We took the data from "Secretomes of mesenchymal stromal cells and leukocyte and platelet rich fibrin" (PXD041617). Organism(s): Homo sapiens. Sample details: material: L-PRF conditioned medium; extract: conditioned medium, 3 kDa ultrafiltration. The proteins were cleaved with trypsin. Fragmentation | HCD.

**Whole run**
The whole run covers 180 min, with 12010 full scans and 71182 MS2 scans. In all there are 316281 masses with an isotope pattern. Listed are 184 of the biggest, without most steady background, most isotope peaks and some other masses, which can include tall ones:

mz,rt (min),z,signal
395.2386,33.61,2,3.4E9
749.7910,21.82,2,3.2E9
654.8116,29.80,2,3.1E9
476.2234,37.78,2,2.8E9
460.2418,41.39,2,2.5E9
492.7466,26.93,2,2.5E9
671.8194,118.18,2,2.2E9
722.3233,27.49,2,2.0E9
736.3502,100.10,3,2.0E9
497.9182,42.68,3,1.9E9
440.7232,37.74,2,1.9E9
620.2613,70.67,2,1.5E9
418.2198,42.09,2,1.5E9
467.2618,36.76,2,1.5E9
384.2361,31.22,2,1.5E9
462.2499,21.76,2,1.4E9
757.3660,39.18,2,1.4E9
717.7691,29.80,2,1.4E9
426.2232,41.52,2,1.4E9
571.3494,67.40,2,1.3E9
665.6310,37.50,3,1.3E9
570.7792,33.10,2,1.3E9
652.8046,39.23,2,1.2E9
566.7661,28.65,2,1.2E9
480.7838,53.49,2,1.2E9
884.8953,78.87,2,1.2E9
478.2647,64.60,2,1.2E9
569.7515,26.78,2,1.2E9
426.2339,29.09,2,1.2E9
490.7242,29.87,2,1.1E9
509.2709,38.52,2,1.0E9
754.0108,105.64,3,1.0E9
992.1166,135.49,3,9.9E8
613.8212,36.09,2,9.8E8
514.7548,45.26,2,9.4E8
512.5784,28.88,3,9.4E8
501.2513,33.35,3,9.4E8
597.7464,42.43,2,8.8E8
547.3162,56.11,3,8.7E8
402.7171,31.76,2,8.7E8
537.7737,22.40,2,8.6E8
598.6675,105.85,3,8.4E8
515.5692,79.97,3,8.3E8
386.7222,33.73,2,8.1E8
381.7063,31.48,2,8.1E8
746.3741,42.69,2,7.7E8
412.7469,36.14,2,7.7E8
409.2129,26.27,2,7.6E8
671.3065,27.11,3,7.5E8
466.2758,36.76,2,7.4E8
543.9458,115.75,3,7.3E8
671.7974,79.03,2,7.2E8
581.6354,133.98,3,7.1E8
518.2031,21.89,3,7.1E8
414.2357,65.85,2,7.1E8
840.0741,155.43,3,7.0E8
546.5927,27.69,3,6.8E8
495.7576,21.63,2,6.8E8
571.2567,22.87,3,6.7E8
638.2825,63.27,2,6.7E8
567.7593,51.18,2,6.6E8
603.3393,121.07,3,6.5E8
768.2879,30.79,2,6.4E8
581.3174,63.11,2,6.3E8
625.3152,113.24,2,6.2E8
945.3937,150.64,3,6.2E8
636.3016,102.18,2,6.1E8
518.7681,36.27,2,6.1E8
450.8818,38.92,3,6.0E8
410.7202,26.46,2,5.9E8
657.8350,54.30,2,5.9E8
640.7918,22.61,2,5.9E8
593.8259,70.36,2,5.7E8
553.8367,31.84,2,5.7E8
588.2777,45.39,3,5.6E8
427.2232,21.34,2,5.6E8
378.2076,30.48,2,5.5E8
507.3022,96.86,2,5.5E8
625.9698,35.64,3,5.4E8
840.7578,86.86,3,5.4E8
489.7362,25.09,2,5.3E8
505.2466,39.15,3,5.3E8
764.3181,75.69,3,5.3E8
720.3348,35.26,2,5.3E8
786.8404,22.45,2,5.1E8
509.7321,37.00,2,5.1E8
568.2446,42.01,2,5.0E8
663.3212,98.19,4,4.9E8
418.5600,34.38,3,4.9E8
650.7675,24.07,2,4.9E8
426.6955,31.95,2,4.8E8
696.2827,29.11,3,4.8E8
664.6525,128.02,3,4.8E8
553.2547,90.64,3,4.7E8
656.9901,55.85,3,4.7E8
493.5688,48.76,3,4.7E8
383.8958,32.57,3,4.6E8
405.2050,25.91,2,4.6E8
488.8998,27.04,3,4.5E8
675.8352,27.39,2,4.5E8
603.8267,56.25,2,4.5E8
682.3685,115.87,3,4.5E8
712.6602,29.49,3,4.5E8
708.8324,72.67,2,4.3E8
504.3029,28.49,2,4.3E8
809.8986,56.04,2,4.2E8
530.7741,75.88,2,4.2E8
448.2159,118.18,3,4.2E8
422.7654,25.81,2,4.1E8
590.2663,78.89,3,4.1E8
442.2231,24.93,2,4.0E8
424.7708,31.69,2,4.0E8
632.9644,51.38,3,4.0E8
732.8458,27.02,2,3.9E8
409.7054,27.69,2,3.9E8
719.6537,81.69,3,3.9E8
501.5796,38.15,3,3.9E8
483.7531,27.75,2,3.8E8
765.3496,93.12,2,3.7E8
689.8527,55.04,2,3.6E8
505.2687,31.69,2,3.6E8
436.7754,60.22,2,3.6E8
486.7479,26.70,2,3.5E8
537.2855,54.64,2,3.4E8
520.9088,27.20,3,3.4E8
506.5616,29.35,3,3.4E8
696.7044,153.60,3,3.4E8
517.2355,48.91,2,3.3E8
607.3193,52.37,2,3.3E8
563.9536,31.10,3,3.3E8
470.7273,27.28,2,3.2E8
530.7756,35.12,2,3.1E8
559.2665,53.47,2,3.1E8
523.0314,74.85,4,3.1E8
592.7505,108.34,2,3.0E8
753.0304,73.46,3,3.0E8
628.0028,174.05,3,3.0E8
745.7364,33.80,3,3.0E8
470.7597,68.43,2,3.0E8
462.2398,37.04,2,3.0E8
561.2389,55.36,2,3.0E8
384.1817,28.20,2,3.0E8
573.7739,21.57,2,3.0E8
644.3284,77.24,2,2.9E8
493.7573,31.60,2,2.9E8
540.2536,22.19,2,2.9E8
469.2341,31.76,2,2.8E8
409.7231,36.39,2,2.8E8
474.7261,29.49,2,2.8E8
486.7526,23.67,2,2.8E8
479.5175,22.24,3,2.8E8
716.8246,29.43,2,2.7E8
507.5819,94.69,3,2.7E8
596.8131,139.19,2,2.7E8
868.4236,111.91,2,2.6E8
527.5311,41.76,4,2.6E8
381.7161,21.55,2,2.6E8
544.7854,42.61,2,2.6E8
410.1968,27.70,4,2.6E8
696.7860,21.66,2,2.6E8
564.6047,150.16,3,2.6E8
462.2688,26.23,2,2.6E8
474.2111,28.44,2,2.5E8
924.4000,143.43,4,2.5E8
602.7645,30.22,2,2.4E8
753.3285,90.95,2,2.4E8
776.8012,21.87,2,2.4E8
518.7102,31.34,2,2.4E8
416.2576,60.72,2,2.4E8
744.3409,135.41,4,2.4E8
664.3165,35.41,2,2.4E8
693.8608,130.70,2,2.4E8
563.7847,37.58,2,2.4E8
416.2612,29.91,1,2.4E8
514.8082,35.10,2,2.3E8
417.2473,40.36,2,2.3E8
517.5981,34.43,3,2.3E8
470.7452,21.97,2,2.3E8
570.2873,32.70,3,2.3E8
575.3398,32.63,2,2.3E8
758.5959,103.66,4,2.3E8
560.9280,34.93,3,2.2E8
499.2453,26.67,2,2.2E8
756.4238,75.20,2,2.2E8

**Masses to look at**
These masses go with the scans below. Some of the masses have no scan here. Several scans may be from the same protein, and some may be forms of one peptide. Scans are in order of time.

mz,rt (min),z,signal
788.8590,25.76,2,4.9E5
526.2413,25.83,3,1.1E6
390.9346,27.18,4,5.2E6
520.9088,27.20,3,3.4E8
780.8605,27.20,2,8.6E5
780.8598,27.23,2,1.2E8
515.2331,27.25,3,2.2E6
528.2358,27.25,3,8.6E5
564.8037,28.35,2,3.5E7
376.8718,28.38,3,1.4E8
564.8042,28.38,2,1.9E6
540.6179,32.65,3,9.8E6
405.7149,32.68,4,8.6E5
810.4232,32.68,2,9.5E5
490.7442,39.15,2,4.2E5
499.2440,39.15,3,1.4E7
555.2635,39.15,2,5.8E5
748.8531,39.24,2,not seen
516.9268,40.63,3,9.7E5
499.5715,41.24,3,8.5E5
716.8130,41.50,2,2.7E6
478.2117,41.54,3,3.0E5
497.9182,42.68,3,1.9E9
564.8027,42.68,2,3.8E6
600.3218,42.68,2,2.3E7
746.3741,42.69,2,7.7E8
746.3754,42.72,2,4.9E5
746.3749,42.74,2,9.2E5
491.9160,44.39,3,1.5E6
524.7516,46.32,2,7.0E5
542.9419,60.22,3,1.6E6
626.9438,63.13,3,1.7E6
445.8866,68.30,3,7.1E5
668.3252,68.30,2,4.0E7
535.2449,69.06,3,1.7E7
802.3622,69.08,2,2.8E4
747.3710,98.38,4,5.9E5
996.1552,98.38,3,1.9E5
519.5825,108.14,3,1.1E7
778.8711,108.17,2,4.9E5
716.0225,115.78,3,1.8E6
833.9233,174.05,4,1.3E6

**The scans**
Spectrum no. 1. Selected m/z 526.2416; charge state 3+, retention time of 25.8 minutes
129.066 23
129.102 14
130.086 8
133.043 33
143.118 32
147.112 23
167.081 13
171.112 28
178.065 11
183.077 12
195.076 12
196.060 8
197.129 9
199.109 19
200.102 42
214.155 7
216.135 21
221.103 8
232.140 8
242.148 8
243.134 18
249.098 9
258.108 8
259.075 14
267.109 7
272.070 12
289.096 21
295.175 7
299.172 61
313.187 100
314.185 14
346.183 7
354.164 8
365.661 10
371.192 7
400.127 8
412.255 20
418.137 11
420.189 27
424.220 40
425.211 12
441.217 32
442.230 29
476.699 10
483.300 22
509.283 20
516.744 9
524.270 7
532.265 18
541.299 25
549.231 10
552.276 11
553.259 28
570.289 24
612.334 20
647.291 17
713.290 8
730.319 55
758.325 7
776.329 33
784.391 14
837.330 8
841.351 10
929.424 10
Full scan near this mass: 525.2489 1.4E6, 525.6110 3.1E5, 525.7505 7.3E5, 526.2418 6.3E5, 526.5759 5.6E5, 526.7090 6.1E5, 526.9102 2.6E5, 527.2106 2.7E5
Peptide call: VAQLEAQC(+57.02)QEP(+15.99)C(+57.02)K (90%)
Protein: Fibrinogen gamma chain (FGG, P02679)
Labelled peaks: 129.102 y1-H2O, 130.086 y1-NH3, 133.043 imm. C(cam), 143.118 a2, 147.112 y1, 171.112 b2, 299.172 b3, 313.187 int AQL, 371.192 int QLE, 400.127 int C(+57.02)QE-H2O, 412.255 b4, 418.137 int C(+57.02)QE, 420.189 y3, 442.230 int AQLE, 524.270 b5-NH3, 541.299 b5, 549.231 y4, 612.334 b6, 730.319 y12-H2O++, 837.330 y6

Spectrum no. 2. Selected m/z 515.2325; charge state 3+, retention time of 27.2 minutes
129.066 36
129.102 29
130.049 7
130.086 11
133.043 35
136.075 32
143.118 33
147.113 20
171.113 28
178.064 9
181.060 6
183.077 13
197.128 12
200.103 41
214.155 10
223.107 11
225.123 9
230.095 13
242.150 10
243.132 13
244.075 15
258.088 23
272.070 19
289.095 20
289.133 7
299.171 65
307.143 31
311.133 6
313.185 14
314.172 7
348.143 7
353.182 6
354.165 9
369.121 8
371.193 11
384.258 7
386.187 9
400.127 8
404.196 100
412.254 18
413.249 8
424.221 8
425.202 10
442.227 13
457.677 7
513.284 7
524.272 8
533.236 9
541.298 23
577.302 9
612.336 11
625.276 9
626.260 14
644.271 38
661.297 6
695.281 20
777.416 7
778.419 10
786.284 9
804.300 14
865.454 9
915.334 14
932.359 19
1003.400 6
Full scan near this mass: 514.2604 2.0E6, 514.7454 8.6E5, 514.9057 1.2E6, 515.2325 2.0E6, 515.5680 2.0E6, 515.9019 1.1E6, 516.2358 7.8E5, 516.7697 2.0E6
Against scan 1, this peptide measures about 33.03 Da lighter. Recurring here: that scan's b2, b3, b4, b5, b6 and y1. Moved by the same mass: that scan's y6 to 804.300.
Peptide call: VAQLEAQC(+57.02)Q(-17.03)EPC(+57.02)K (70%) / another sequence or form (30%)
Protein: Fibrinogen gamma chain (FGG, P02679), if the peptide is right
Labelled peaks: 129.102 y1-H2O, 130.086 y1-NH3, 133.043 imm. C(cam), 143.118 a2, 147.113 y1, 171.113 b2, 200.103 int AQ, 214.155 int QL-CO, 225.123 int LE-H2O, 230.095 int PC(+57.02)-CO, 242.150 int QL, 243.132 int LE, 244.075 int C(+57.02)Q(-17.03)-CO, 258.088 int PC(+57.02), 272.070 int C(+57.02)Q(-17.03), 289.095 int QC(+57.02), 289.133 y2-H2O, 299.171 b3, 307.143 y2, 313.185 int AQL, 314.172 int LEA, 353.182 int QLE-H2O, 371.193 int QLE, 384.258 a4, 386.187 y3-H2O, 400.127 int QC(+57.02)Q(-17.03), 404.196 y3, 412.254 b4, 442.227 int AQLE, 457.677 y7-H2O++, 524.272 b5-NH3, 533.236 y4, 541.298 b5, 612.336 b6, 626.260 y5-H2O, 644.271 y5, 786.284 y6-H2O, 804.300 y6, 915.334 y7-NH3, 932.359 y7, 1003.400 y8

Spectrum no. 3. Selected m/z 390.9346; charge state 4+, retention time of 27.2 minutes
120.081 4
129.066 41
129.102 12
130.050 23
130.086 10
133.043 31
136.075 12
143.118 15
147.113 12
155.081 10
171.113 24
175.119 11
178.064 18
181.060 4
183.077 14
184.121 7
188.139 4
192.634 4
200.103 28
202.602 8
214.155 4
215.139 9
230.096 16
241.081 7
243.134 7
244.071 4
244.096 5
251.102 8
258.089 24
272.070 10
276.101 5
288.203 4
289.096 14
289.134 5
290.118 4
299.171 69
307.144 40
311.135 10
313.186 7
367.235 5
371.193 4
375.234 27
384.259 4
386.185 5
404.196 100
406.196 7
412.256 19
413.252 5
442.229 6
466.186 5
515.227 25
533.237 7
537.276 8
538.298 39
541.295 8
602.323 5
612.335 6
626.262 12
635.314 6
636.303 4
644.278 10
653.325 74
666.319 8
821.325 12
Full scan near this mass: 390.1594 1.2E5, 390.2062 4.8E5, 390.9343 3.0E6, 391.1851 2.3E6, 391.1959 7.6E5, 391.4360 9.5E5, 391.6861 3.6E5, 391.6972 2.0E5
Compared with scan 1, this peptide measures about 15.99 Da lighter. Recurring here: that scan's b2, b3, b4, b5, b6 and y1. Moved by the same mass: that scan's y3 to 404.196, y4 to 533.237, y6 to 821.325.
Peptide call: VAQLEAQC(+57.02)QEPC(+57.02)K (99%)
Protein: Fibrinogen gamma chain (FGG, P02679)
Labelled peaks: 129.102 y1-H2O, 130.086 y1-NH3, 133.043 imm. C(cam), 143.118 a2, 147.113 y1, 171.113 b2, 202.602 y3++, 289.134 y2-H2O, 290.118 y2-NH3, 299.171 b3, 307.144 y2, 313.186 int AQL, 371.193 int QLE, 384.259 a4, 386.185 y3-H2O, 404.196 y3, 412.256 b4, 442.229 int AQLE, 515.227 y4-H2O, 533.237 y4, 541.295 b5, 612.335 b6, 821.325 y6

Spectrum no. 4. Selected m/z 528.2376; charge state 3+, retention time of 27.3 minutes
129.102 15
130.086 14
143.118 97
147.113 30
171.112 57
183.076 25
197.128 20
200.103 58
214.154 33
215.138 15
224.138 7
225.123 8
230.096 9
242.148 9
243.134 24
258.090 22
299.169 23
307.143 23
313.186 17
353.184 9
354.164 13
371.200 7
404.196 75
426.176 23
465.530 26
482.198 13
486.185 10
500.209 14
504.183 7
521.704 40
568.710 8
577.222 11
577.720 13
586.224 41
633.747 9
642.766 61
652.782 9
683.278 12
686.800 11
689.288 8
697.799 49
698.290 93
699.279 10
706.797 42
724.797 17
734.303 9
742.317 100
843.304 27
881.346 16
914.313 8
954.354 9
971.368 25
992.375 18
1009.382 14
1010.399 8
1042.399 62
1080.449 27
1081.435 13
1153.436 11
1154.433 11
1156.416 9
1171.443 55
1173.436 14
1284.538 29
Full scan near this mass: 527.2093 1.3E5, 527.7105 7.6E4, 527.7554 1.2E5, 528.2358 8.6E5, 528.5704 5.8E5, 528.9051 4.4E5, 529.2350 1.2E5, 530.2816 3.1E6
Compared with scan 3, this peptide measures about 21.98 Da heavier. Recurring here: scan 3's b2, b3, y1, y2 and y3. Shifted by that mass: scan 3's y6 to 843.304.
Peptide call: VAQLEAQC(+57.02)QEPC(+57.02)K with a sodium ion in place of a proton (+21.982 Da) (unlocalised) (90%)
Protein: Fibrinogen gamma chain (FGG, P02679)
Labelled peaks: 129.102 y1-H2O, 130.086 y1-NH3, 143.118 a2, 147.113 y1, 171.112 b2, 200.103 int AQ, 214.154 int QL-CO, 215.138 int LE-CO, 225.123 int LE-H2O, 230.096 int PC(+57.02)-CO, 242.148 int QL, 243.134 int LE, 258.090 int PC(+57.02), 299.169 b3, 307.143 y2, 313.186 int AQL, 404.196 y3, 486.185 y7++, 521.704 y8++, 577.222 y9-H2O++, 577.720 y9-NH3++, 586.224 y9++, 642.766 y10++, 683.278 y5, 697.799 y11-H2O++, 698.290 y11-NH3++, 706.797 y11++, 742.317 y12++, 843.304 y6, 971.368 y7, 1042.399 y8, 1153.436 y9-H2O, 1154.433 y9-NH3, 1171.443 y9, 1284.538 y10

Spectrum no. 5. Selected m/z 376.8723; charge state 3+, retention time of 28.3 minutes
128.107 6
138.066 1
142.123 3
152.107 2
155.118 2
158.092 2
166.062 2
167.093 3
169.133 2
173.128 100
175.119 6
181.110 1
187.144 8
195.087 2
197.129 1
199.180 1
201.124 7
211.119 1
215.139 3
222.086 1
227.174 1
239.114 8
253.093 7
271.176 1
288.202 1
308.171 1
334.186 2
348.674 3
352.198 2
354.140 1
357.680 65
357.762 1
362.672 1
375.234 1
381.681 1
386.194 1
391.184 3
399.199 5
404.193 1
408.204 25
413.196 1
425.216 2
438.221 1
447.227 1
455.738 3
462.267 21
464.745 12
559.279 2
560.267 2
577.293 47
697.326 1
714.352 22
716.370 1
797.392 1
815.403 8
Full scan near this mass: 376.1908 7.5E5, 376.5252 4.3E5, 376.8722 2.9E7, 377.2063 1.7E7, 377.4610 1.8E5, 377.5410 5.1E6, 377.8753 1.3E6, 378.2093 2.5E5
Peptide call: SILTHDSSIR (99%)
Protein: Fibrinogen gamma chain (FGG, P02679)
Labelled peaks: 158.092 y1-NH3, 173.128 a2, 175.119 y1, 187.144 int LT-CO, 197.129 int LT-H2O, 199.180 int IL-CO, 201.124 b2, 211.119 int TH-CO, 215.139 int LT, 227.174 int IL, 239.114 int TH, 253.093 int HD, 271.176 y2-NH3, 288.202 y2, 334.186 int LTH-H2O, 348.674 y6-H2O++, 352.198 int LTH, 354.140 int THD, 357.680 y6++, 375.234 y3, 399.199 y7-H2O++, 408.204 y7++, 455.738 y8-H2O++, 462.267 y4, 464.745 y8++, 559.279 y5-H2O, 560.267 y5-NH3, 577.293 y5, 697.326 y6-NH3, 714.352 y6, 797.392 y7-H2O, 815.403 y7

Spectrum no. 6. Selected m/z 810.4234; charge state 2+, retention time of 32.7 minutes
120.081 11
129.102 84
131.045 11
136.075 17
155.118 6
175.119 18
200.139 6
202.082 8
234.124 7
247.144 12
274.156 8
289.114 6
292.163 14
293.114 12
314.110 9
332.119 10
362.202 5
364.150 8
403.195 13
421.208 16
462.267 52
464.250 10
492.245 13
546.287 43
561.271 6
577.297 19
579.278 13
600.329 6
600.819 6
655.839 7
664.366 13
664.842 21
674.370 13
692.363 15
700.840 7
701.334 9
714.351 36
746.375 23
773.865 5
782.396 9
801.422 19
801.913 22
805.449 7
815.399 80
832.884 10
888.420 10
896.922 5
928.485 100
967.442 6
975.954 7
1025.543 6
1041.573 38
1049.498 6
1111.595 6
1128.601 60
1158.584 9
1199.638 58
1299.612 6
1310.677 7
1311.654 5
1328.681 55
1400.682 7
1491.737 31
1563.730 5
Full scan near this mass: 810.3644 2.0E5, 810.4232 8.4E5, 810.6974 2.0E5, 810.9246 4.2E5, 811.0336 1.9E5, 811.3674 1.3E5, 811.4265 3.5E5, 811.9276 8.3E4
Against scan 5, this peptide measures about 491.24 Da heavier. Shared peaks include scan 5's y1, y4, y5, y6 and y7. Shifted by that mass: scan 5's b2 to 692.363 (b6 here).
Peptide call: KYEASILTHDSSIR (99%)
Protein: Fibrinogen gamma chain (FGG, P02679)
Labelled peaks: 136.075 imm. Y, 175.119 y1, 274.156 b2-H2O, 292.163 b2, 293.114 int YE, 364.150 int YEA, 403.195 b3-H2O, 421.208 b3, 462.267 y4, 464.250 a4, 492.245 b4, 561.271 b5-H2O, 577.297 y5, 579.278 b5, 600.329 y11++, 655.839 y12-H2O++, 664.366 a6, 664.842 y12++, 692.363 b6, 714.351 y6, 746.375 y13++, 801.422 precursor-H2O++, 801.913 precursor-NH3++, 805.449 b7, 815.399 y7, 928.485 y8, 1025.543 b9-H2O, 1041.573 y9, 1128.601 y10, 1158.584 b10, 1199.638 y11, 1310.677 y12-H2O, 1311.654 y12-NH3, 1328.681 y12, 1491.737 y13

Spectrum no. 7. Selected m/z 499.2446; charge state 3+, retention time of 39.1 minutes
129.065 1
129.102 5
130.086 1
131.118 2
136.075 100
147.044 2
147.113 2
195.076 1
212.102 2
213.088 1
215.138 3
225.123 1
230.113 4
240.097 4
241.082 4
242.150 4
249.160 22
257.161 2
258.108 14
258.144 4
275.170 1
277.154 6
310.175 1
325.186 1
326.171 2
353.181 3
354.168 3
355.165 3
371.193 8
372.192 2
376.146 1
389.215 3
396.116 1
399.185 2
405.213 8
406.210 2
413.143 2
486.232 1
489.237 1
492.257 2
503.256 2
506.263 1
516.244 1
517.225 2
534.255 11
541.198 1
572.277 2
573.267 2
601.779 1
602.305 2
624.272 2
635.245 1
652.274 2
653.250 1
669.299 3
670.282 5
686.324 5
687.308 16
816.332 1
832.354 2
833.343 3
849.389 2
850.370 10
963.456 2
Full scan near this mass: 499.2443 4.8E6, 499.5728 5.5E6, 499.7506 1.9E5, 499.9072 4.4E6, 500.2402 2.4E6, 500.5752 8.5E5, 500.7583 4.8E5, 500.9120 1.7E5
Peptide call: YLQEIYNS(-18.01)NNQK (90%)
Protein: Fibrinogen gamma chain (FGG, P02679)
Labelled peaks: 129.102 y1-H2O, 130.086 y1-NH3, 136.075 imm. Y, 147.113 y1, 230.113 int QE-CO, 240.097 int QE-H2O, 242.150 int LQ, 249.160 a2, 257.161 y2-H2O, 258.108 int QE, 258.144 y2-NH3, 275.170 y2, 277.154 b2, 353.181 int LQE-H2O, 371.193 int LQE, 372.192 y3-NH3, 389.215 y3, 405.213 b3, 486.232 y4-NH3, 503.256 y4, 506.263 a4, 516.244 b4-H2O, 517.225 b4-NH3, 534.255 b4, 572.277 y5, 601.779 y10-NH3++, 669.299 y6-NH3, 686.324 y6, 832.354 y7-NH3, 849.389 y7

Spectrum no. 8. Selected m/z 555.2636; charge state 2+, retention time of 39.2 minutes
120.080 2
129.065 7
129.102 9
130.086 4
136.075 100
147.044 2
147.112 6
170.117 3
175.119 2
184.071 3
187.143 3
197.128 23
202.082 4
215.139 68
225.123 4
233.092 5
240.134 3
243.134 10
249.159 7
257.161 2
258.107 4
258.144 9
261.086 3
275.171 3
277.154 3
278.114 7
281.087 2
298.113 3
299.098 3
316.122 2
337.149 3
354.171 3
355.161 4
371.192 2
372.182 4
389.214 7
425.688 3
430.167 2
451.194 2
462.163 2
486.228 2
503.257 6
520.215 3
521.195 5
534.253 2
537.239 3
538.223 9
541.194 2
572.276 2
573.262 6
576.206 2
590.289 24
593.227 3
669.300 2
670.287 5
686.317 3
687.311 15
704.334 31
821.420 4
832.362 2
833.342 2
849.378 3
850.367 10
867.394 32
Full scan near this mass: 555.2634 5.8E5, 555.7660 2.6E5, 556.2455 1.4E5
Against scan 7, the neutral mass is about 386.20 Da lighter. The two peak together, so the shorter may have broken off the longer in the ion source. The peaks in common include that scan's y1, y2, y3 and y4.
Peptide call: EIYNSNNQK (99%)
Protein: Fibrinogen gamma chain (FGG, P02679)
Labelled peaks: 129.102 y1-H2O, 130.086 y1-NH3, 136.075 imm. Y, 147.112 y1, 184.071 int NS-H2O, 202.082 int NS, 215.139 a2, 225.123 b2-H2O, 243.134 b2, 249.159 int IY-CO, 257.161 y2-H2O, 258.144 y2-NH3, 275.171 y2, 277.154 int IY, 278.114 int YN, 298.113 int NSN-H2O, 316.122 int NSN, 389.214 y3, 425.688 y7-NH3++, 430.167 int NSNN, 486.228 y4-NH3, 503.257 y4, 572.276 y5-H2O, 573.262 y5-NH3, 590.289 y5, 686.317 y6-H2O, 687.311 y6-NH3, 704.334 y6, 849.378 y7-H2O, 850.367 y7-NH3, 867.394 y7

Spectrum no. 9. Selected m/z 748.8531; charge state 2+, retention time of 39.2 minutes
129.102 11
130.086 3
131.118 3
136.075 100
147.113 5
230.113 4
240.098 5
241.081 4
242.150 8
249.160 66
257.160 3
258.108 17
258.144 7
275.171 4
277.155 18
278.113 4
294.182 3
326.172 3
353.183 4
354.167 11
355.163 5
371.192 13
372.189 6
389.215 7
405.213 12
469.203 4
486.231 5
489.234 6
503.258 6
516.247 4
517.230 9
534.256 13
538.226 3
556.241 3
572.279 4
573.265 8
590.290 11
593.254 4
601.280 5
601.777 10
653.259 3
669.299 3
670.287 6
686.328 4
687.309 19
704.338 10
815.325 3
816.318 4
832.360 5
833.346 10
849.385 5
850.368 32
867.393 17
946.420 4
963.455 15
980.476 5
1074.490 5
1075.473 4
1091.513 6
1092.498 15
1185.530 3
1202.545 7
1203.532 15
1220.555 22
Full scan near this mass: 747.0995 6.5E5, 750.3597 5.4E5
Peptide call: no confident match

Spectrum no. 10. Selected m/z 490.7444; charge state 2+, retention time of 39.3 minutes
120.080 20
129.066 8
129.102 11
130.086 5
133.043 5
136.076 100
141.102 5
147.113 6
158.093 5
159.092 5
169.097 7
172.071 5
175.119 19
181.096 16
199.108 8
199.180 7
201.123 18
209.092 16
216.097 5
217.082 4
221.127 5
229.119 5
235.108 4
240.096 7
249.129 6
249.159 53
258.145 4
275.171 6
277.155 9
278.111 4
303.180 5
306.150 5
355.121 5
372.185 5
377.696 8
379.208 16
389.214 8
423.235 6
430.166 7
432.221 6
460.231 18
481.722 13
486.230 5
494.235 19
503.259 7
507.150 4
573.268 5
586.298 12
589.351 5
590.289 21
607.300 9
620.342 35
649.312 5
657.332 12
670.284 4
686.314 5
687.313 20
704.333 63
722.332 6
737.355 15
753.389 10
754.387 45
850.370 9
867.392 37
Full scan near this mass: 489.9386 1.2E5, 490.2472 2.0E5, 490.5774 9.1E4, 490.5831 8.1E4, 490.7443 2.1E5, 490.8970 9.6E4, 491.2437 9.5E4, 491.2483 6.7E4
Against scan 8, the neutral mass is about 129.04 Da lighter. The two peak together, so the shorter may have broken off the longer in the ion source. Shared peaks include scan 8's y1, y2, y3, y4, y5, y6 and y7.
Peptide call: IYNSNNQK (99%)
Protein: Fibrinogen gamma chain (FGG, P02679)
Labelled peaks: 129.102 y1-H2O, 130.086 y1-NH3, 136.076 imm. Y, 147.113 y1, 249.159 a2, 258.145 y2-NH3, 275.171 y2, 277.155 b2, 278.111 int YN, 372.185 y3-NH3, 389.214 y3, 430.166 int NSNN, 486.230 y4-NH3, 503.259 y4, 573.268 y5-NH3, 590.289 y5, 686.314 y6-H2O, 687.313 y6-NH3, 704.333 y6, 850.370 y7-NH3, 867.392 y7

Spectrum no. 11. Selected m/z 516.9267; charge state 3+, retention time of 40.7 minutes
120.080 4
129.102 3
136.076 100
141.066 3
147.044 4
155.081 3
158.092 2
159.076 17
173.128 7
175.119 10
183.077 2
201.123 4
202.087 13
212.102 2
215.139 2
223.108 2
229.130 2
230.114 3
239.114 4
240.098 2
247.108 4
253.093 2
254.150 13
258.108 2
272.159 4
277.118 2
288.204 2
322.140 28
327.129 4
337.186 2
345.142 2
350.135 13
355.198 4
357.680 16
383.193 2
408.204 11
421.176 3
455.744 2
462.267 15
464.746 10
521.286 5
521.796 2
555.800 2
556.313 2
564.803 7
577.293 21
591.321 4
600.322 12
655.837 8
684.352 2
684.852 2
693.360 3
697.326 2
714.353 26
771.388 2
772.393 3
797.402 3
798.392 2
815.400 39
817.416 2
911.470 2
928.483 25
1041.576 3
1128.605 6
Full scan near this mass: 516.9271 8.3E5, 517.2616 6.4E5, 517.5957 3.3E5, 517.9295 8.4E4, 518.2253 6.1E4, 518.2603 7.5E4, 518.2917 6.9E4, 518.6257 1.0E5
Against scan 6, the neutral mass is about 71.07 Da lighter. Shared peaks include scan 6's y4, y5, y6, y7, y8, y9, y10 and y11++. Shifted by that mass: that scan's b3 to 350.135 (b2 here), b4 to 421.176 (b3 here).
Peptide call: YE(+57.02)ASILTHDSSIR (70%) / (+57.02)-YEASILTHDSSIR (20%)
Localization is not certain.
Protein: Fibrinogen gamma chain (FGG, P02679)
Labelled peaks (top candidate): 136.076 imm. Y, 141.066 int AS-H2O, 158.092 y1-NH3, 159.076 int AS, 173.128 int SI-CO, 175.119 y1, 201.123 int SI, 215.139 int LT, 230.114 int E(+57.02)A-CO, 239.114 int TH, 240.098 int E(+57.02)A-H2O, 253.093 int HD, 254.150 int ASI-H2O, 258.108 int E(+57.02)A, 272.159 int ASI, 288.204 y2, 322.140 a2, 327.129 int E(+57.02)AS-H2O, 345.142 int E(+57.02)AS, 350.135 b2, 357.680 y6++, 408.204 y7++, 421.176 b3, 455.744 y8-H2O++, 462.267 y4, 464.746 y8++, 521.286 y9++, 555.800 y10-H2O++, 564.803 y10++, 577.293 y5, 591.321 y11-H2O++, 600.322 y11++, 684.352 y12-H2O++, 684.852 y12-H2O++ isotope, 693.360 y12++, 697.326 y6-NH3, 714.353 y6, 815.400 y7, 817.416 b7-H2O, 928.483 y8, 1041.576 y9, 1128.605 y10

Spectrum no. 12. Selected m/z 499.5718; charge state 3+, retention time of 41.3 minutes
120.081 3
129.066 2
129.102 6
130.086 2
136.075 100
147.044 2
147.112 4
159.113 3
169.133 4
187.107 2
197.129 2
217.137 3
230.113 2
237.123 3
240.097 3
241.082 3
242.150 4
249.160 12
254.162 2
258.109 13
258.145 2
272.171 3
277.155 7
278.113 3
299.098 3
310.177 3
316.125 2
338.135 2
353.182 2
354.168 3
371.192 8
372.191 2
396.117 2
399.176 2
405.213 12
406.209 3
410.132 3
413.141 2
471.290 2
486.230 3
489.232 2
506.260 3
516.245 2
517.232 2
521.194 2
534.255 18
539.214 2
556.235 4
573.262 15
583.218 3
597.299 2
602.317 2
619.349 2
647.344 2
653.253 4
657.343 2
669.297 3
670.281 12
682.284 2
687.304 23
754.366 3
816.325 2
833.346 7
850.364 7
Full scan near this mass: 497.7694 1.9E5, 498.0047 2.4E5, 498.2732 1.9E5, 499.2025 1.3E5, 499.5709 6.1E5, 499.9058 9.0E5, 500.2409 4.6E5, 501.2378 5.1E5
Peptide call: YLQEIYNSNN(-17.03)QK (30%) / YLQEIYNSNNQ(-17.03)K (25%) / YLQEIYNSN(-17.03)NQK (15%) / another sequence or form (30%)
Localization is not certain.
Protein: Fibrinogen gamma chain (FGG, P02679), if the peptide is right
Labelled peaks (top candidate): 129.102 y1-H2O, 130.086 y1-NH3, 136.075 imm. Y, 147.112 y1, 230.113 int QE-CO, 240.097 int QE-H2O, 242.150 int LQ, 249.160 a2, 258.109 int QE, 258.145 y2-NH3, 277.155 b2, 278.113 int YN, 299.098 int SNN(-17.03), 316.125 int NSN, 353.182 int LQE-H2O, 371.192 int LQE, 372.191 y3, 405.213 b3, 413.141 int NSNN(-17.03), 486.230 y4, 506.260 a4, 516.245 b4-H2O, 517.232 b4-NH3, 534.255 b4, 556.235 y5-NH3, 573.262 y5, 647.344 b5, 669.297 y6-H2O, 670.281 y6-NH3, 687.304 y6, 833.346 y7-NH3, 850.364 y7

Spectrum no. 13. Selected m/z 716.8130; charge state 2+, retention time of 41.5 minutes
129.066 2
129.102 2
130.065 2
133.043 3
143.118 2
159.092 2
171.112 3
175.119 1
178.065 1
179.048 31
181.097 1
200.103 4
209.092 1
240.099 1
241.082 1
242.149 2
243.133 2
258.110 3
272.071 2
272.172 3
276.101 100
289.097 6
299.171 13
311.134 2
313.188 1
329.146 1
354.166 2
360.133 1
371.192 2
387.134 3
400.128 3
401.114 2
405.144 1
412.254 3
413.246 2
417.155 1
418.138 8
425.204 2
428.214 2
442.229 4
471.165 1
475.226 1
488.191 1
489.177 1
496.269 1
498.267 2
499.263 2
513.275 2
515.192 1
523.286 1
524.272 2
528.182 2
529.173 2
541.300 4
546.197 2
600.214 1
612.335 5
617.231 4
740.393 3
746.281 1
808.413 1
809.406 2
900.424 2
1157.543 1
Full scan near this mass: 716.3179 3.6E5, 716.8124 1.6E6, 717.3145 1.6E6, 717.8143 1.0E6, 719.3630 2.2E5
Compared with scan 3, this peptide measures about 128.10 Da lighter. Shared peaks include scan 3's b2, b3, b4, b5 and b6. Moved by the same mass: scan 3's y2 to 179.048 (y1 here), y3 to 276.101 (y2 here), y4 to 405.144 (y3 here).
Peptide call: VAQLEAQC(+57.02)QEPC(+57.02) (99%)
Protein: Fibrinogen gamma chain (FGG, P02679)
Labelled peaks: 133.043 imm. C(cam), 143.118 a2, 171.112 b2, 179.048 y1, 200.103 int AQ, 240.099 int QE-H2O, 242.149 int QL, 243.133 int LE, 258.110 int QE, 276.101 y2, 289.097 int QC(+57.02), 299.171 b3, 311.134 int EAQ-H2O, 313.188 int AQL, 329.146 int EAQ, 360.133 int AQC(+57.02), 371.192 int QLE, 387.134 y3-H2O, 400.128 int C(+57.02)QE-H2O, 405.144 y3, 412.254 b4, 417.155 int QC(+57.02)Q, 418.138 int C(+57.02)QE, 442.229 int AQLE, 488.191 int AQC(+57.02)Q, 489.177 int EAQC(+57.02), 515.192 y4-H2O, 523.286 b5-H2O, 524.272 b5-NH3, 541.300 b5, 546.197 int QC(+57.02)QE, 612.335 b6, 740.393 b7, 900.424 b8

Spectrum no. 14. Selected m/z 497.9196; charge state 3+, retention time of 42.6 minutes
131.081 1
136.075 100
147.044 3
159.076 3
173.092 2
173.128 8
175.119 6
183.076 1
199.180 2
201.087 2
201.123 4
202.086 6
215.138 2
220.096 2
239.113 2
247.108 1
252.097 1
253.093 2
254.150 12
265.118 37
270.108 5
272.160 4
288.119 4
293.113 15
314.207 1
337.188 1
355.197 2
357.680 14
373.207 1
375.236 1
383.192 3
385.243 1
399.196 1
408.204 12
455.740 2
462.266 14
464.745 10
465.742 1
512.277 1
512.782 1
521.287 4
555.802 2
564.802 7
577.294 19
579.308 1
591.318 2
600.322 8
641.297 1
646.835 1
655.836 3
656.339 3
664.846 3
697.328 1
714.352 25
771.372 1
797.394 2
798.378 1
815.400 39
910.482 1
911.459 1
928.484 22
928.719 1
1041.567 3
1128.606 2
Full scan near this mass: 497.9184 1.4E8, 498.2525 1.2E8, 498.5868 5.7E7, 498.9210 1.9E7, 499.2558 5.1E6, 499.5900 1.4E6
Compared with scan 6, this peptide measures about 128.10 Da lighter. Recurring here: that scan's y5, y6, y7, y8, y9, y10, y11++ and y12++. Moved by the same mass: that scan's b3 to 293.113 (b2 here).
Peptide call: YEASILTHDSSIR (99%)
Protein: Fibrinogen gamma chain (FGG, P02679)
Labelled peaks: 131.081 int AS-CO, 136.075 imm. Y, 159.076 int AS, 173.092 int EA-CO, 173.128 int SI-CO, 175.119 y1, 183.076 int EA-H2O, 201.087 int EA, 201.123 int SI, 215.138 int LT, 239.113 int TH, 253.093 int HD, 254.150 int ASI-H2O, 265.118 a2, 270.108 int EAS-H2O, 272.160 int ASI, 288.119 int EAS, 293.113 b2, 314.207 int SIL, 357.680 y6++, 375.236 y3, 385.243 int ASIL, 399.196 y7-H2O++, 408.204 y7++, 455.740 y8-H2O++, 462.266 y4, 464.745 y8++, 512.277 y9-H2O++, 512.782 y9-H2O++ isotope, 521.287 y9++, 555.802 y10-H2O++, 564.802 y10++, 577.294 y5, 591.318 y11-H2O++, 600.322 y11++, 655.836 y12-H2O++, 656.339 y12-H2O++ isotope, 664.846 y12++, 697.328 y6-NH3, 714.352 y6, 797.394 y7-H2O, 798.378 y7-NH3, 815.400 y7, 910.482 y8-H2O, 911.459 y8-NH3, 928.484 y8, 1041.567 y9, 1128.606 y10

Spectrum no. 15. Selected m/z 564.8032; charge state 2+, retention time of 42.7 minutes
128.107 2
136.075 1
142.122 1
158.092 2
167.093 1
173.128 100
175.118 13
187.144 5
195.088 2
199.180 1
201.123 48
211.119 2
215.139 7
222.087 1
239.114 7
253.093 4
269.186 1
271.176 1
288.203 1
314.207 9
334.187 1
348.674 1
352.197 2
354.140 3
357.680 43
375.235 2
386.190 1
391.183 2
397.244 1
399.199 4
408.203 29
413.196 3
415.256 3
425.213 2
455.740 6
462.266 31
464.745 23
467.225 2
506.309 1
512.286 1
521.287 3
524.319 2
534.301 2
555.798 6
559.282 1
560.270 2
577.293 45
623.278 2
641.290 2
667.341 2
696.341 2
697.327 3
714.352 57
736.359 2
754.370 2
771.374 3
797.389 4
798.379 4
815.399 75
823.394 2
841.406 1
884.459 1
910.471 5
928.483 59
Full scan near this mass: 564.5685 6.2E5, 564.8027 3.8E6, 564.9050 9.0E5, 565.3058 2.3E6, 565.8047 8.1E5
Same neutral mass as scan 5, at another charge, but 14 min later. Recurring here: scan 5's y3, y4, y5, y6, y6++, y7, y7++ and y8++.
Peptide call: SILTHDSSIR (99%)
Protein: Fibrinogen gamma chain (FGG, P02679)
Labelled peaks: 158.092 y1-NH3, 173.128 a2, 175.118 y1, 187.144 int LT-CO, 201.123 b2, 211.119 int TH-CO, 215.139 int LT, 239.114 int TH, 253.093 int HD, 271.176 y2-NH3, 288.203 y2, 314.207 b3, 334.187 int LTH-H2O, 348.674 y6-H2O++, 352.197 int LTH, 354.140 int THD, 357.680 y6++, 375.235 y3, 397.244 b4-H2O, 399.199 y7-H2O++, 408.203 y7++, 415.256 b4, 455.740 y8-H2O++, 462.266 y4, 464.745 y8++, 467.225 int LTHD, 512.286 y9-H2O++, 521.287 y9++, 534.301 b5-H2O, 555.798 precursor-H2O++, 559.282 y5-H2O, 560.270 y5-NH3, 577.293 y5, 667.341 b6, 696.341 y6-H2O, 697.327 y6-NH3, 714.352 y6, 736.359 b7-H2O, 754.370 b7, 797.389 y7-H2O, 798.379 y7-NH3, 815.399 y7, 823.394 b8-H2O, 841.406 b8, 910.471 y8-H2O, 928.483 y8

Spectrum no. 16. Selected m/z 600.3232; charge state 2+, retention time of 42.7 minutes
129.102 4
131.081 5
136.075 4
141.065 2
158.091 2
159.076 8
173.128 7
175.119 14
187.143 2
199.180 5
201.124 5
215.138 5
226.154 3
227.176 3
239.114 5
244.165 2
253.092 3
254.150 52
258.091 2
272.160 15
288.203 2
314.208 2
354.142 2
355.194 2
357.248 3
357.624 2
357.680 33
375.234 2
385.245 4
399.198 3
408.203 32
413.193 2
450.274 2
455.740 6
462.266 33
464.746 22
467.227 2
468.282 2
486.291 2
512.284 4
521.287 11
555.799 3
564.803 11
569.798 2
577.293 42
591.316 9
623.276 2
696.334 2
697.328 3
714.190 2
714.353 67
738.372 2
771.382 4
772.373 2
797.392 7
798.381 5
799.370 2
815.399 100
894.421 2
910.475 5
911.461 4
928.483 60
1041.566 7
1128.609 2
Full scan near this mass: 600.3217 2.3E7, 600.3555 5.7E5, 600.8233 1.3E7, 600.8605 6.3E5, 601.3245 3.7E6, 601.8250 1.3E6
Compared with scan 5, this peptide measures about 71.04 Da heavier. The peaks in common include scan 5's y3, y4, y5, y6, y6++, y7, y7++ and y8++. Moved by the same mass: scan 5's b2 to 272.160 (b3 here).
Peptide call: ASILTHDSSIR (99%)
Protein: Fibrinogen gamma chain (FGG, P02679)
Labelled peaks: 131.081 a2, 141.065 b2-H2O, 158.091 y1-NH3, 159.076 b2, 173.128 int SI-CO, 175.119 y1, 187.143 int LT-CO, 199.180 int IL-CO, 201.124 int SI, 215.138 int LT, 227.176 int IL, 239.114 int TH, 244.165 a3, 253.092 int HD, 254.150 b3-H2O, 272.160 b3, 288.203 y2, 314.208 int SIL, 354.142 int THD, 357.248 a4, 357.680 y6++, 375.234 y3, 385.245 b4, 399.198 y7-H2O++, 408.203 y7++, 455.740 y8-H2O++, 462.266 y4, 464.746 y8++, 467.227 int LTHD, 468.282 b5-H2O, 486.291 b5, 512.284 y9-H2O++, 521.287 y9++, 555.799 y10-H2O++, 564.803 y10++, 577.293 y5, 591.316 precursor-H2O++, 697.328 y6-NH3, 714.353 y6, 738.372 b7, 797.392 y7-H2O, 815.399 y7, 910.475 y8-H2O, 911.461 y8-NH3, 928.483 y8, 1041.566 y9, 1128.609 y10

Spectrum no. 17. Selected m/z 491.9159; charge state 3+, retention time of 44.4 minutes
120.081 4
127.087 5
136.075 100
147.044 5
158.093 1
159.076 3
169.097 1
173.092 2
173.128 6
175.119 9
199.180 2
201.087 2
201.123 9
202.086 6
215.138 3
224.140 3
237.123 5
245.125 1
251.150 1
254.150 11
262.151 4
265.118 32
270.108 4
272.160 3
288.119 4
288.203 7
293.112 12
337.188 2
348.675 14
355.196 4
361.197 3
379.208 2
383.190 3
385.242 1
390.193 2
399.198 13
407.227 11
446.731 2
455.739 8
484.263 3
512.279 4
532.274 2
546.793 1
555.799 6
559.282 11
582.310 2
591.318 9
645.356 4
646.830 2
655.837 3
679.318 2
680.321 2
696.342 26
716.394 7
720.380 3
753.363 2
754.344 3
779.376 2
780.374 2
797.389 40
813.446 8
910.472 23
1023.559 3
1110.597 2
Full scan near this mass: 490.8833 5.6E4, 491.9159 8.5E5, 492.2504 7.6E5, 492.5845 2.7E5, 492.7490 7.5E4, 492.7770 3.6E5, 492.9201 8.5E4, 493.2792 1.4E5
Peptide call: YEASILTHD(-18.01)SSIR (30%) / YEASILTHDS(-18.01)SIR (30%) / YEASILTHDSS(-18.01)IR (30%)
Localization is not certain.
Protein: Fibrinogen gamma chain (FGG, P02679)
Labelled peaks (top candidate): 136.075 imm. Y, 158.093 y1-NH3, 159.076 int AS, 173.092 int EA-CO, 173.128 int SI-CO, 175.119 y1, 201.087 int EA, 201.123 int SI, 215.138 int LT, 254.150 int ASI-H2O, 265.118 a2, 270.108 int EAS-H2O, 272.160 int ASI, 288.119 int EAS, 288.203 y2, 293.112 b2, 348.675 y6++, 385.242 int ASIL, 390.193 y7-H2O++, 399.198 y7++, 446.731 y8-H2O++, 455.739 y8++, 512.279 y9++, 546.793 y10-H2O++, 555.799 y10++, 559.282 y5, 582.310 y11-H2O++, 591.318 y11++, 646.830 y12-H2O++, 655.837 y12++, 679.318 y6-NH3, 696.342 y6, 779.376 y7-H2O, 797.389 y7, 910.472 y8, 1023.559 y9, 1110.597 y10

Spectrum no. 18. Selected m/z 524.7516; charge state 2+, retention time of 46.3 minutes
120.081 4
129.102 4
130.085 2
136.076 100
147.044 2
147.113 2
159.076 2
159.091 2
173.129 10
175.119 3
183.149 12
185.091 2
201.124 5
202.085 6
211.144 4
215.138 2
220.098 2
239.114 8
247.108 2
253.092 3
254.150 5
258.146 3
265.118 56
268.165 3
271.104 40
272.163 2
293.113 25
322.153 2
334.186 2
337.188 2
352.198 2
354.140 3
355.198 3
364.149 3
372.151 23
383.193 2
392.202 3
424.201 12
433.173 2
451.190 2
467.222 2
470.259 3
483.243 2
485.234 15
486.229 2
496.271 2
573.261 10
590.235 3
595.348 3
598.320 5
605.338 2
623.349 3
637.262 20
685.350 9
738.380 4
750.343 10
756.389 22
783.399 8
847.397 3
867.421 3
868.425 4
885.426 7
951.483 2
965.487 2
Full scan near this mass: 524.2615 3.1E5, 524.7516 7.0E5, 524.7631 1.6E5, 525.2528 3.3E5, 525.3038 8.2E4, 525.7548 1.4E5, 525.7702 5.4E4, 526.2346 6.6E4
Against scan 14, the neutral mass is about 443.25 Da lighter. Shared peaks include scan 14's b2. Moved by the same mass: that scan's y6 to 271.104 (y2 here), y7 to 372.151 (y3 here), y8 to 485.234 (y4 here), y9 to 598.320 (y5 here), y10 to 685.350 (y6 here).
Peptide call: YEASILTHD (99%)
Protein: Fibrinogen gamma chain (FGG, P02679)
Labelled peaks: 136.076 imm. Y, 159.076 int AS, 173.129 int SI-CO, 201.124 int SI, 215.138 int LT, 239.114 int TH, 253.092 y2-H2O, 254.150 int ASI-H2O, 265.118 a2, 271.104 y2, 272.163 int ASI, 293.113 b2, 334.186 int LTH-H2O, 352.198 int LTH, 354.140 y3-H2O, 364.149 b3, 372.151 y3, 433.173 b4-H2O, 467.222 y4-H2O, 485.234 y4, 598.320 y5, 685.350 y6, 738.380 y7-H2O, 756.389 y7, 867.421 y8-H2O, 885.426 y8

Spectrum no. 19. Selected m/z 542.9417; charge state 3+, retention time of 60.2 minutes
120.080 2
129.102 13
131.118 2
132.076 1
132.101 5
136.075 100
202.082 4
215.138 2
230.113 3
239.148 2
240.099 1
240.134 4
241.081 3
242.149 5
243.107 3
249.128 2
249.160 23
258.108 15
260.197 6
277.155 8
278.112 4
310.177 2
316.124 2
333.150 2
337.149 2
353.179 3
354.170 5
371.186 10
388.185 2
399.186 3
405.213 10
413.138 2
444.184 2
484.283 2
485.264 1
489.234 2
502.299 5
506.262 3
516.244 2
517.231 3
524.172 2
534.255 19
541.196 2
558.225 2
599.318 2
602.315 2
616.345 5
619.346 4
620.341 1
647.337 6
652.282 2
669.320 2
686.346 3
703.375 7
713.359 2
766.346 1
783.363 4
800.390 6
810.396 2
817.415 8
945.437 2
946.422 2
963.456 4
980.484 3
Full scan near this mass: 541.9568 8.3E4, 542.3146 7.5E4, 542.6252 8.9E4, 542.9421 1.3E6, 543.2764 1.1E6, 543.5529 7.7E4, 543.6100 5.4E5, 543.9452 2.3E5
Relative to scan 7, the neutral mass is about 131.09 Da heavier. Recurring here: scan 7's b2, b3 and b4. Moved by the same mass: scan 7's y5 to 703.375 (y6 here), y6 to 817.415 (y7 here), y7 to 980.484 (y8 here).
Peptide call: YLQEIYNSNNQKI (99%)
Protein: Fibrinogen gamma chain (FGG, P02679)
Labelled peaks: 132.101 y1, 136.075 imm. Y, 202.082 int NS, 230.113 int QE-CO, 240.099 int QE-H2O, 242.149 int LQ, 243.107 int NQ, 249.160 a2, 258.108 int QE, 260.197 y2, 277.155 b2, 278.112 int YN, 316.124 int NSN, 388.185 b3-NH3, 405.213 b3, 444.184 int SNNQ, 502.299 y4, 506.262 a4, 516.244 b4-H2O, 517.231 b4-NH3, 534.255 b4, 599.318 y5-NH3, 616.345 y5, 619.346 a5, 647.337 b5, 686.346 y6-NH3, 703.375 y6, 800.390 y7-NH3, 810.396 b6, 817.415 y7, 963.456 y8-NH3, 980.484 y8

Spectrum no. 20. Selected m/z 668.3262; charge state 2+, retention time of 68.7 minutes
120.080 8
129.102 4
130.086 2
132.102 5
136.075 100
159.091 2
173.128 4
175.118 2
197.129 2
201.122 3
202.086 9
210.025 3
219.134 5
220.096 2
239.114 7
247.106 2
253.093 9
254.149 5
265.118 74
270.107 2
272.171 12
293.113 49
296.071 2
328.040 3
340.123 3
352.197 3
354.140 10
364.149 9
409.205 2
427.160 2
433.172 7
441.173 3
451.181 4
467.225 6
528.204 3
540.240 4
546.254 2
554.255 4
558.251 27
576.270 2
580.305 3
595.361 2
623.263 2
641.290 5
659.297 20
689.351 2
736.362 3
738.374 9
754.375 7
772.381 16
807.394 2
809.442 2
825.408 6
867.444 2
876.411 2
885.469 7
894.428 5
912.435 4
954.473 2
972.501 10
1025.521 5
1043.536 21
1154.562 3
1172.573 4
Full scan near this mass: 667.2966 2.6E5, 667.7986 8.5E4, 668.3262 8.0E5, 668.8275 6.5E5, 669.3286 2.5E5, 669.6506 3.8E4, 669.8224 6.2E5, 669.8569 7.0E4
Relative to scan 14, this peptide measures about 156.10 Da lighter. The peaks in common include scan 14's b2. Moved by the same mass: scan 14's y3 to 219.134 (y2 here), y6 to 558.251 (y5 here), y7 to 659.297 (y6 here), y8 to 772.381 (y7 here), y9 to 885.469 (y8 here).
Peptide call: YEASILTHDSSI (99%)
Protein: Fibrinogen gamma chain (FGG, P02679)
Labelled peaks: 132.102 y1, 136.075 imm. Y, 201.122 y2-H2O, 219.134 y2, 239.114 int TH, 253.093 int HD, 265.118 a2, 293.113 b2, 340.123 int HDS, 352.197 int LTH, 354.140 int THD, 364.149 b3, 427.160 int HDSS, 433.172 b4-H2O, 441.173 int THDS, 451.181 b4, 467.225 int LTHD, 540.240 y5-H2O, 546.254 b5-H2O, 558.251 y5, 641.290 y6-H2O, 659.297 y6, 754.375 y7-H2O, 772.381 y7, 885.469 y8, 972.501 y9, 1025.521 y10-H2O, 1043.536 y10, 1154.562 y11-H2O, 1172.573 y11

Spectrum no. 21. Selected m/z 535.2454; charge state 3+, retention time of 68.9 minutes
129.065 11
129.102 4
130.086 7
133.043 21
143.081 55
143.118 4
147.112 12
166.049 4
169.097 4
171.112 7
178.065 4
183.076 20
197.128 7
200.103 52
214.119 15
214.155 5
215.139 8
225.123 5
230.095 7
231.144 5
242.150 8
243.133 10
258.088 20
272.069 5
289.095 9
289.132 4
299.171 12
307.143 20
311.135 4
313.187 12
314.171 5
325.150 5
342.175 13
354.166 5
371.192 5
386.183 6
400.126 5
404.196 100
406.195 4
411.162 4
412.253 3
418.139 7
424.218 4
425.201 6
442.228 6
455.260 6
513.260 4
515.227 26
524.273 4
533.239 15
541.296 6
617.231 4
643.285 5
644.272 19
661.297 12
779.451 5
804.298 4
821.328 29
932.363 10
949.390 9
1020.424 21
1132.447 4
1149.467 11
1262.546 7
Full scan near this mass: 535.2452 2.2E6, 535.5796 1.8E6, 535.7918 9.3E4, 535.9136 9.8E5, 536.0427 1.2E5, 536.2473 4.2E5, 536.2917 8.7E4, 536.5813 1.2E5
Relative to scan 3, this peptide measures about 43.01 Da heavier. Shared peaks include scan 3's y1, y2, y3, y4 and y6. Moved by the same mass: scan 3's b2 to 214.119, b3 to 342.175, b4 to 455.260.
Peptide call: (+43.01)-VAQLEAQC(+57.02)QEPC(+57.02)K (85%) / another sequence or form (15%)
Protein: Fibrinogen gamma chain (FGG, P02679)
Labelled peaks: 129.102 y1-H2O, 130.086 y1-NH3, 133.043 imm. C(cam), 143.081 b1, 147.112 y1, 200.103 int AQ, 214.119 b2, 214.155 int QL-CO, 215.139 int LE-CO, 225.123 int LE-H2O, 230.095 int PC(+57.02)-CO, 242.150 int QL, 243.133 int LE, 258.088 int PC(+57.02), 289.095 int QC(+57.02), 289.132 y2-H2O, 307.143 y2, 313.187 int AQL, 314.171 int LEA, 325.150 b3-NH3, 342.175 b3, 371.192 int QLE, 386.183 y3-H2O, 400.126 int C(+57.02)QE-H2O, 404.196 y3, 418.139 int C(+57.02)QE, 442.228 int AQLE, 455.260 b4, 515.227 y4-H2O, 533.239 y4, 643.285 y5-H2O, 644.272 y5-NH3, 661.297 y5, 804.298 y6-NH3, 821.328 y6, 932.363 y7-NH3, 949.390 y7, 1020.424 y8, 1132.447 y9-NH3, 1149.467 y9, 1262.546 y10

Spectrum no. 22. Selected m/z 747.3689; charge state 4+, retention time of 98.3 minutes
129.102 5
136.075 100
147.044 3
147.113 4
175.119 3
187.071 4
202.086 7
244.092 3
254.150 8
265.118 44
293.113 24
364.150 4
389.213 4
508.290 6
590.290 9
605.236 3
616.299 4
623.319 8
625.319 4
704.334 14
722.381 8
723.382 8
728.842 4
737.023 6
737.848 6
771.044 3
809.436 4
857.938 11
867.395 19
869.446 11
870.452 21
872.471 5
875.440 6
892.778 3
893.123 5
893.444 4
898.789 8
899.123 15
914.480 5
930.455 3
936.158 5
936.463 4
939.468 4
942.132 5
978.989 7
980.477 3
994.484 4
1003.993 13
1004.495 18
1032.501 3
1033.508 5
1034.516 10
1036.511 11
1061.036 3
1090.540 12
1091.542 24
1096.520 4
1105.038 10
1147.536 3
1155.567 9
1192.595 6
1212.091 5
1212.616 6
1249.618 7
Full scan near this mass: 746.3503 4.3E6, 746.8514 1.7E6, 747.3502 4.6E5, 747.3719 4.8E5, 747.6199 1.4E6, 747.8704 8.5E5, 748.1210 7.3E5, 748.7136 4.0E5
Against scan 14, the neutral mass is about 1494.71 Da heavier. Recurring here: that scan's b2. Shifted by that mass, divided by the ion's charge: scan 14's y6++ to 1105.038 (y18++ here), y7++ to 1155.567 (y19++ here), y8++ to 1212.091 (y20++ here).
Peptide call: YEASILTHDSSIRYLQEIYNSNNQK (99%)
Protein: Fibrinogen gamma chain (FGG, P02679)
Labelled peaks: 129.102 y1-H2O, 136.075 imm. Y, 147.113 y1, 265.118 a2, 293.113 b2, 364.150 b3, 389.213 y3, 590.290 y5, 704.334 y6, 737.023 y18+++, 867.395 y7, 875.440 b15++, 898.789 y23+++, 899.123 y23+++ isotope, 930.455 b16-H2O++, 939.468 b16++, 978.989 y16++, 980.477 y8, 1003.993 b17++, 1004.495 b17++ isotope, 1036.511 y17++, 1096.520 y18-NH3++, 1105.038 y18++, 1155.567 y19++, 1212.091 y20++
Probably co-isolated: GGEGTGYFVDFSVR/2 at m/z 745.85, with 175.119 y1, 244.092 b3, 508.290 y4, 722.381 y6, 869.446 y7

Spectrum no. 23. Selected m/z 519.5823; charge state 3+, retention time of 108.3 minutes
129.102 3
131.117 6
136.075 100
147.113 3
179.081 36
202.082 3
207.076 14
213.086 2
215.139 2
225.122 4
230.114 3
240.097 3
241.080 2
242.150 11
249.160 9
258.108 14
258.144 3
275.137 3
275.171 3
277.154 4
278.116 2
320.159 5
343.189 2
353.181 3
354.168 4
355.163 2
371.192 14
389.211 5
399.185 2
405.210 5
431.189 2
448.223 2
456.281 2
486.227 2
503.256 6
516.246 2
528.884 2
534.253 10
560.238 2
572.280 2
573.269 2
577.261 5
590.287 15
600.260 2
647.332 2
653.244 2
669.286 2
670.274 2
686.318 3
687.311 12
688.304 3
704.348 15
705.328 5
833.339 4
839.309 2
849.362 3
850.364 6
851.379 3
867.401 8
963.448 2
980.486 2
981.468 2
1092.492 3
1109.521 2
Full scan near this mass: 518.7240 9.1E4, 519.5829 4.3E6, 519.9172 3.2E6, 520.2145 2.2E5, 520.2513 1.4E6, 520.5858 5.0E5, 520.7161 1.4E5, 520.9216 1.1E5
Compared with scan 7, this peptide measures about 61.01 Da heavier. The peaks in common include that scan's y1, y2, y3 and y4.
Peptide call: (+43.01)-YLQEIYNSNNQK (85%) / another sequence or form (15%)
Protein: Fibrinogen gamma chain (FGG, P02679)
Labelled peaks: 129.102 y1-H2O, 136.075 imm. Y, 147.113 y1, 179.081 a1, 202.082 int NS, 207.076 b1, 230.114 int QE-CO, 240.097 int QE-H2O, 242.150 int LQ, 249.160 int IY-CO, 258.108 int QE, 258.144 y2-NH3, 275.171 y2, 277.154 int IY, 278.116 int YN, 320.159 b2, 353.181 int LQE-H2O, 371.192 int LQE, 389.211 y3, 431.189 b3-NH3, 448.223 b3, 486.227 y4-NH3, 503.256 y4, 534.253 int QEIY, 560.238 b4-NH3, 572.280 y5-H2O, 577.261 b4, 590.287 y5, 686.318 y6-H2O, 687.311 y6-NH3, 850.364 y7-NH3, 867.401 y7, 963.448 y8-NH3, 980.486 y8, 1092.492 y9-NH3, 1109.521 y9

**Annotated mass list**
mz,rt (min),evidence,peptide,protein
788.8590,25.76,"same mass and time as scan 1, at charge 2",VAQLEAQC(+57.02)QEP(+15.99)C(+57.02)K,FGG
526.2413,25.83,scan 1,VAQLEAQC(+57.02)QEP(+15.99)C(+57.02)K,FGG
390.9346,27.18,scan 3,VAQLEAQC(+57.02)QEPC(+57.02)K,FGG
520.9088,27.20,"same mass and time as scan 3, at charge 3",VAQLEAQC(+57.02)QEPC(+57.02)K,FGG
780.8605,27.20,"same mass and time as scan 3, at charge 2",VAQLEAQC(+57.02)QEPC(+57.02)K,FGG
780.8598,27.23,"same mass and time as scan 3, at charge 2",VAQLEAQC(+57.02)QEPC(+57.02)K,FGG
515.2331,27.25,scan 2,VAQLEAQC(+57.02)Q(-17.03)EPC(+57.02)K (uncertain),"FGG, if the peptide is right"
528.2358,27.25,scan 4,"VAQLEAQC(+57.02)QEPC(+57.02)K, carrying a sodium ion in place of a proton (+21.982 Da) at an undetermined site",FGG
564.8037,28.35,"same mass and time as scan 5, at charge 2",SILTHDSSIR,FGG
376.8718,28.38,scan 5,SILTHDSSIR,FGG
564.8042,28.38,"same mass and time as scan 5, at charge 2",SILTHDSSIR,FGG
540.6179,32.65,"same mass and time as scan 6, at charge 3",KYEASILTHDSSIR,FGG
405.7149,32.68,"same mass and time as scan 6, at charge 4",KYEASILTHDSSIR,FGG
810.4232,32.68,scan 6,KYEASILTHDSSIR,FGG
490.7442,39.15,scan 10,IYNSNNQK,FGG
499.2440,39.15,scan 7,YLQEIYNS(-18.01)NNQK,FGG
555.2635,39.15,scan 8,EIYNSNNQK,FGG
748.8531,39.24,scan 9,unlabelled,-
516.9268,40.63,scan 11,YE(+57.02)ASILTHDSSIR (site uncertain),FGG
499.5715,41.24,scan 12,YLQEIYNSNN(-17.03)QK (only a guess),"FGG, if the peptide is right"
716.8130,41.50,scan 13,VAQLEAQC(+57.02)QEPC(+57.02),FGG
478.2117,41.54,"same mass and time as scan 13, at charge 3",VAQLEAQC(+57.02)QEPC(+57.02),FGG
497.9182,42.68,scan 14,YEASILTHDSSIR,FGG
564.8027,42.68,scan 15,SILTHDSSIR,FGG
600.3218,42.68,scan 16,ASILTHDSSIR,FGG
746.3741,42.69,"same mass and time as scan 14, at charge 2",YEASILTHDSSIR,FGG
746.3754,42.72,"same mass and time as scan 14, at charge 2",YEASILTHDSSIR,FGG
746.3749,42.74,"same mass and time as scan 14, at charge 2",YEASILTHDSSIR,FGG
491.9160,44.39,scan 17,YEASILTHD(-18.01)SSIR (site uncertain),FGG
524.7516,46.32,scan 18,YEASILTHD,FGG
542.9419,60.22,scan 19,YLQEIYNSNNQKI,FGG
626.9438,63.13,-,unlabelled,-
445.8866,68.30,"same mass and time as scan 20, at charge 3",YEASILTHDSSI,FGG
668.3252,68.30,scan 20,YEASILTHDSSI,FGG
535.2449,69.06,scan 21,(+43.01)-VAQLEAQC(+57.02)QEPC(+57.02)K,FGG
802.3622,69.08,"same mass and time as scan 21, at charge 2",(+43.01)-VAQLEAQC(+57.02)QEPC(+57.02)K,FGG
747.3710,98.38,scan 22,YEASILTHDSSIRYLQEIYNSNNQK,FGG
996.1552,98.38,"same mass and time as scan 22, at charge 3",YEASILTHDSSIRYLQEIYNSNNQK,FGG
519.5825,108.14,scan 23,(+43.01)-YLQEIYNSNNQK,FGG
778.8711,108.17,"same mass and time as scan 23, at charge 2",(+43.01)-YLQEIYNSNNQK,FGG
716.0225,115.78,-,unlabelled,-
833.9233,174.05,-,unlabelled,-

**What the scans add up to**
- Scans 1, 3, 4, 5, 6, 7, 8, 10, 11, 13, 14, 15, 16, 17, 18, 19, 20, 21, 22 and 23: 13 peptides of Fibrinogen gamma chain (FGG, P02679). These scans cover residues 121-147 and 154-166 of its 453 residues. Scans 2 and 12 may belong here too.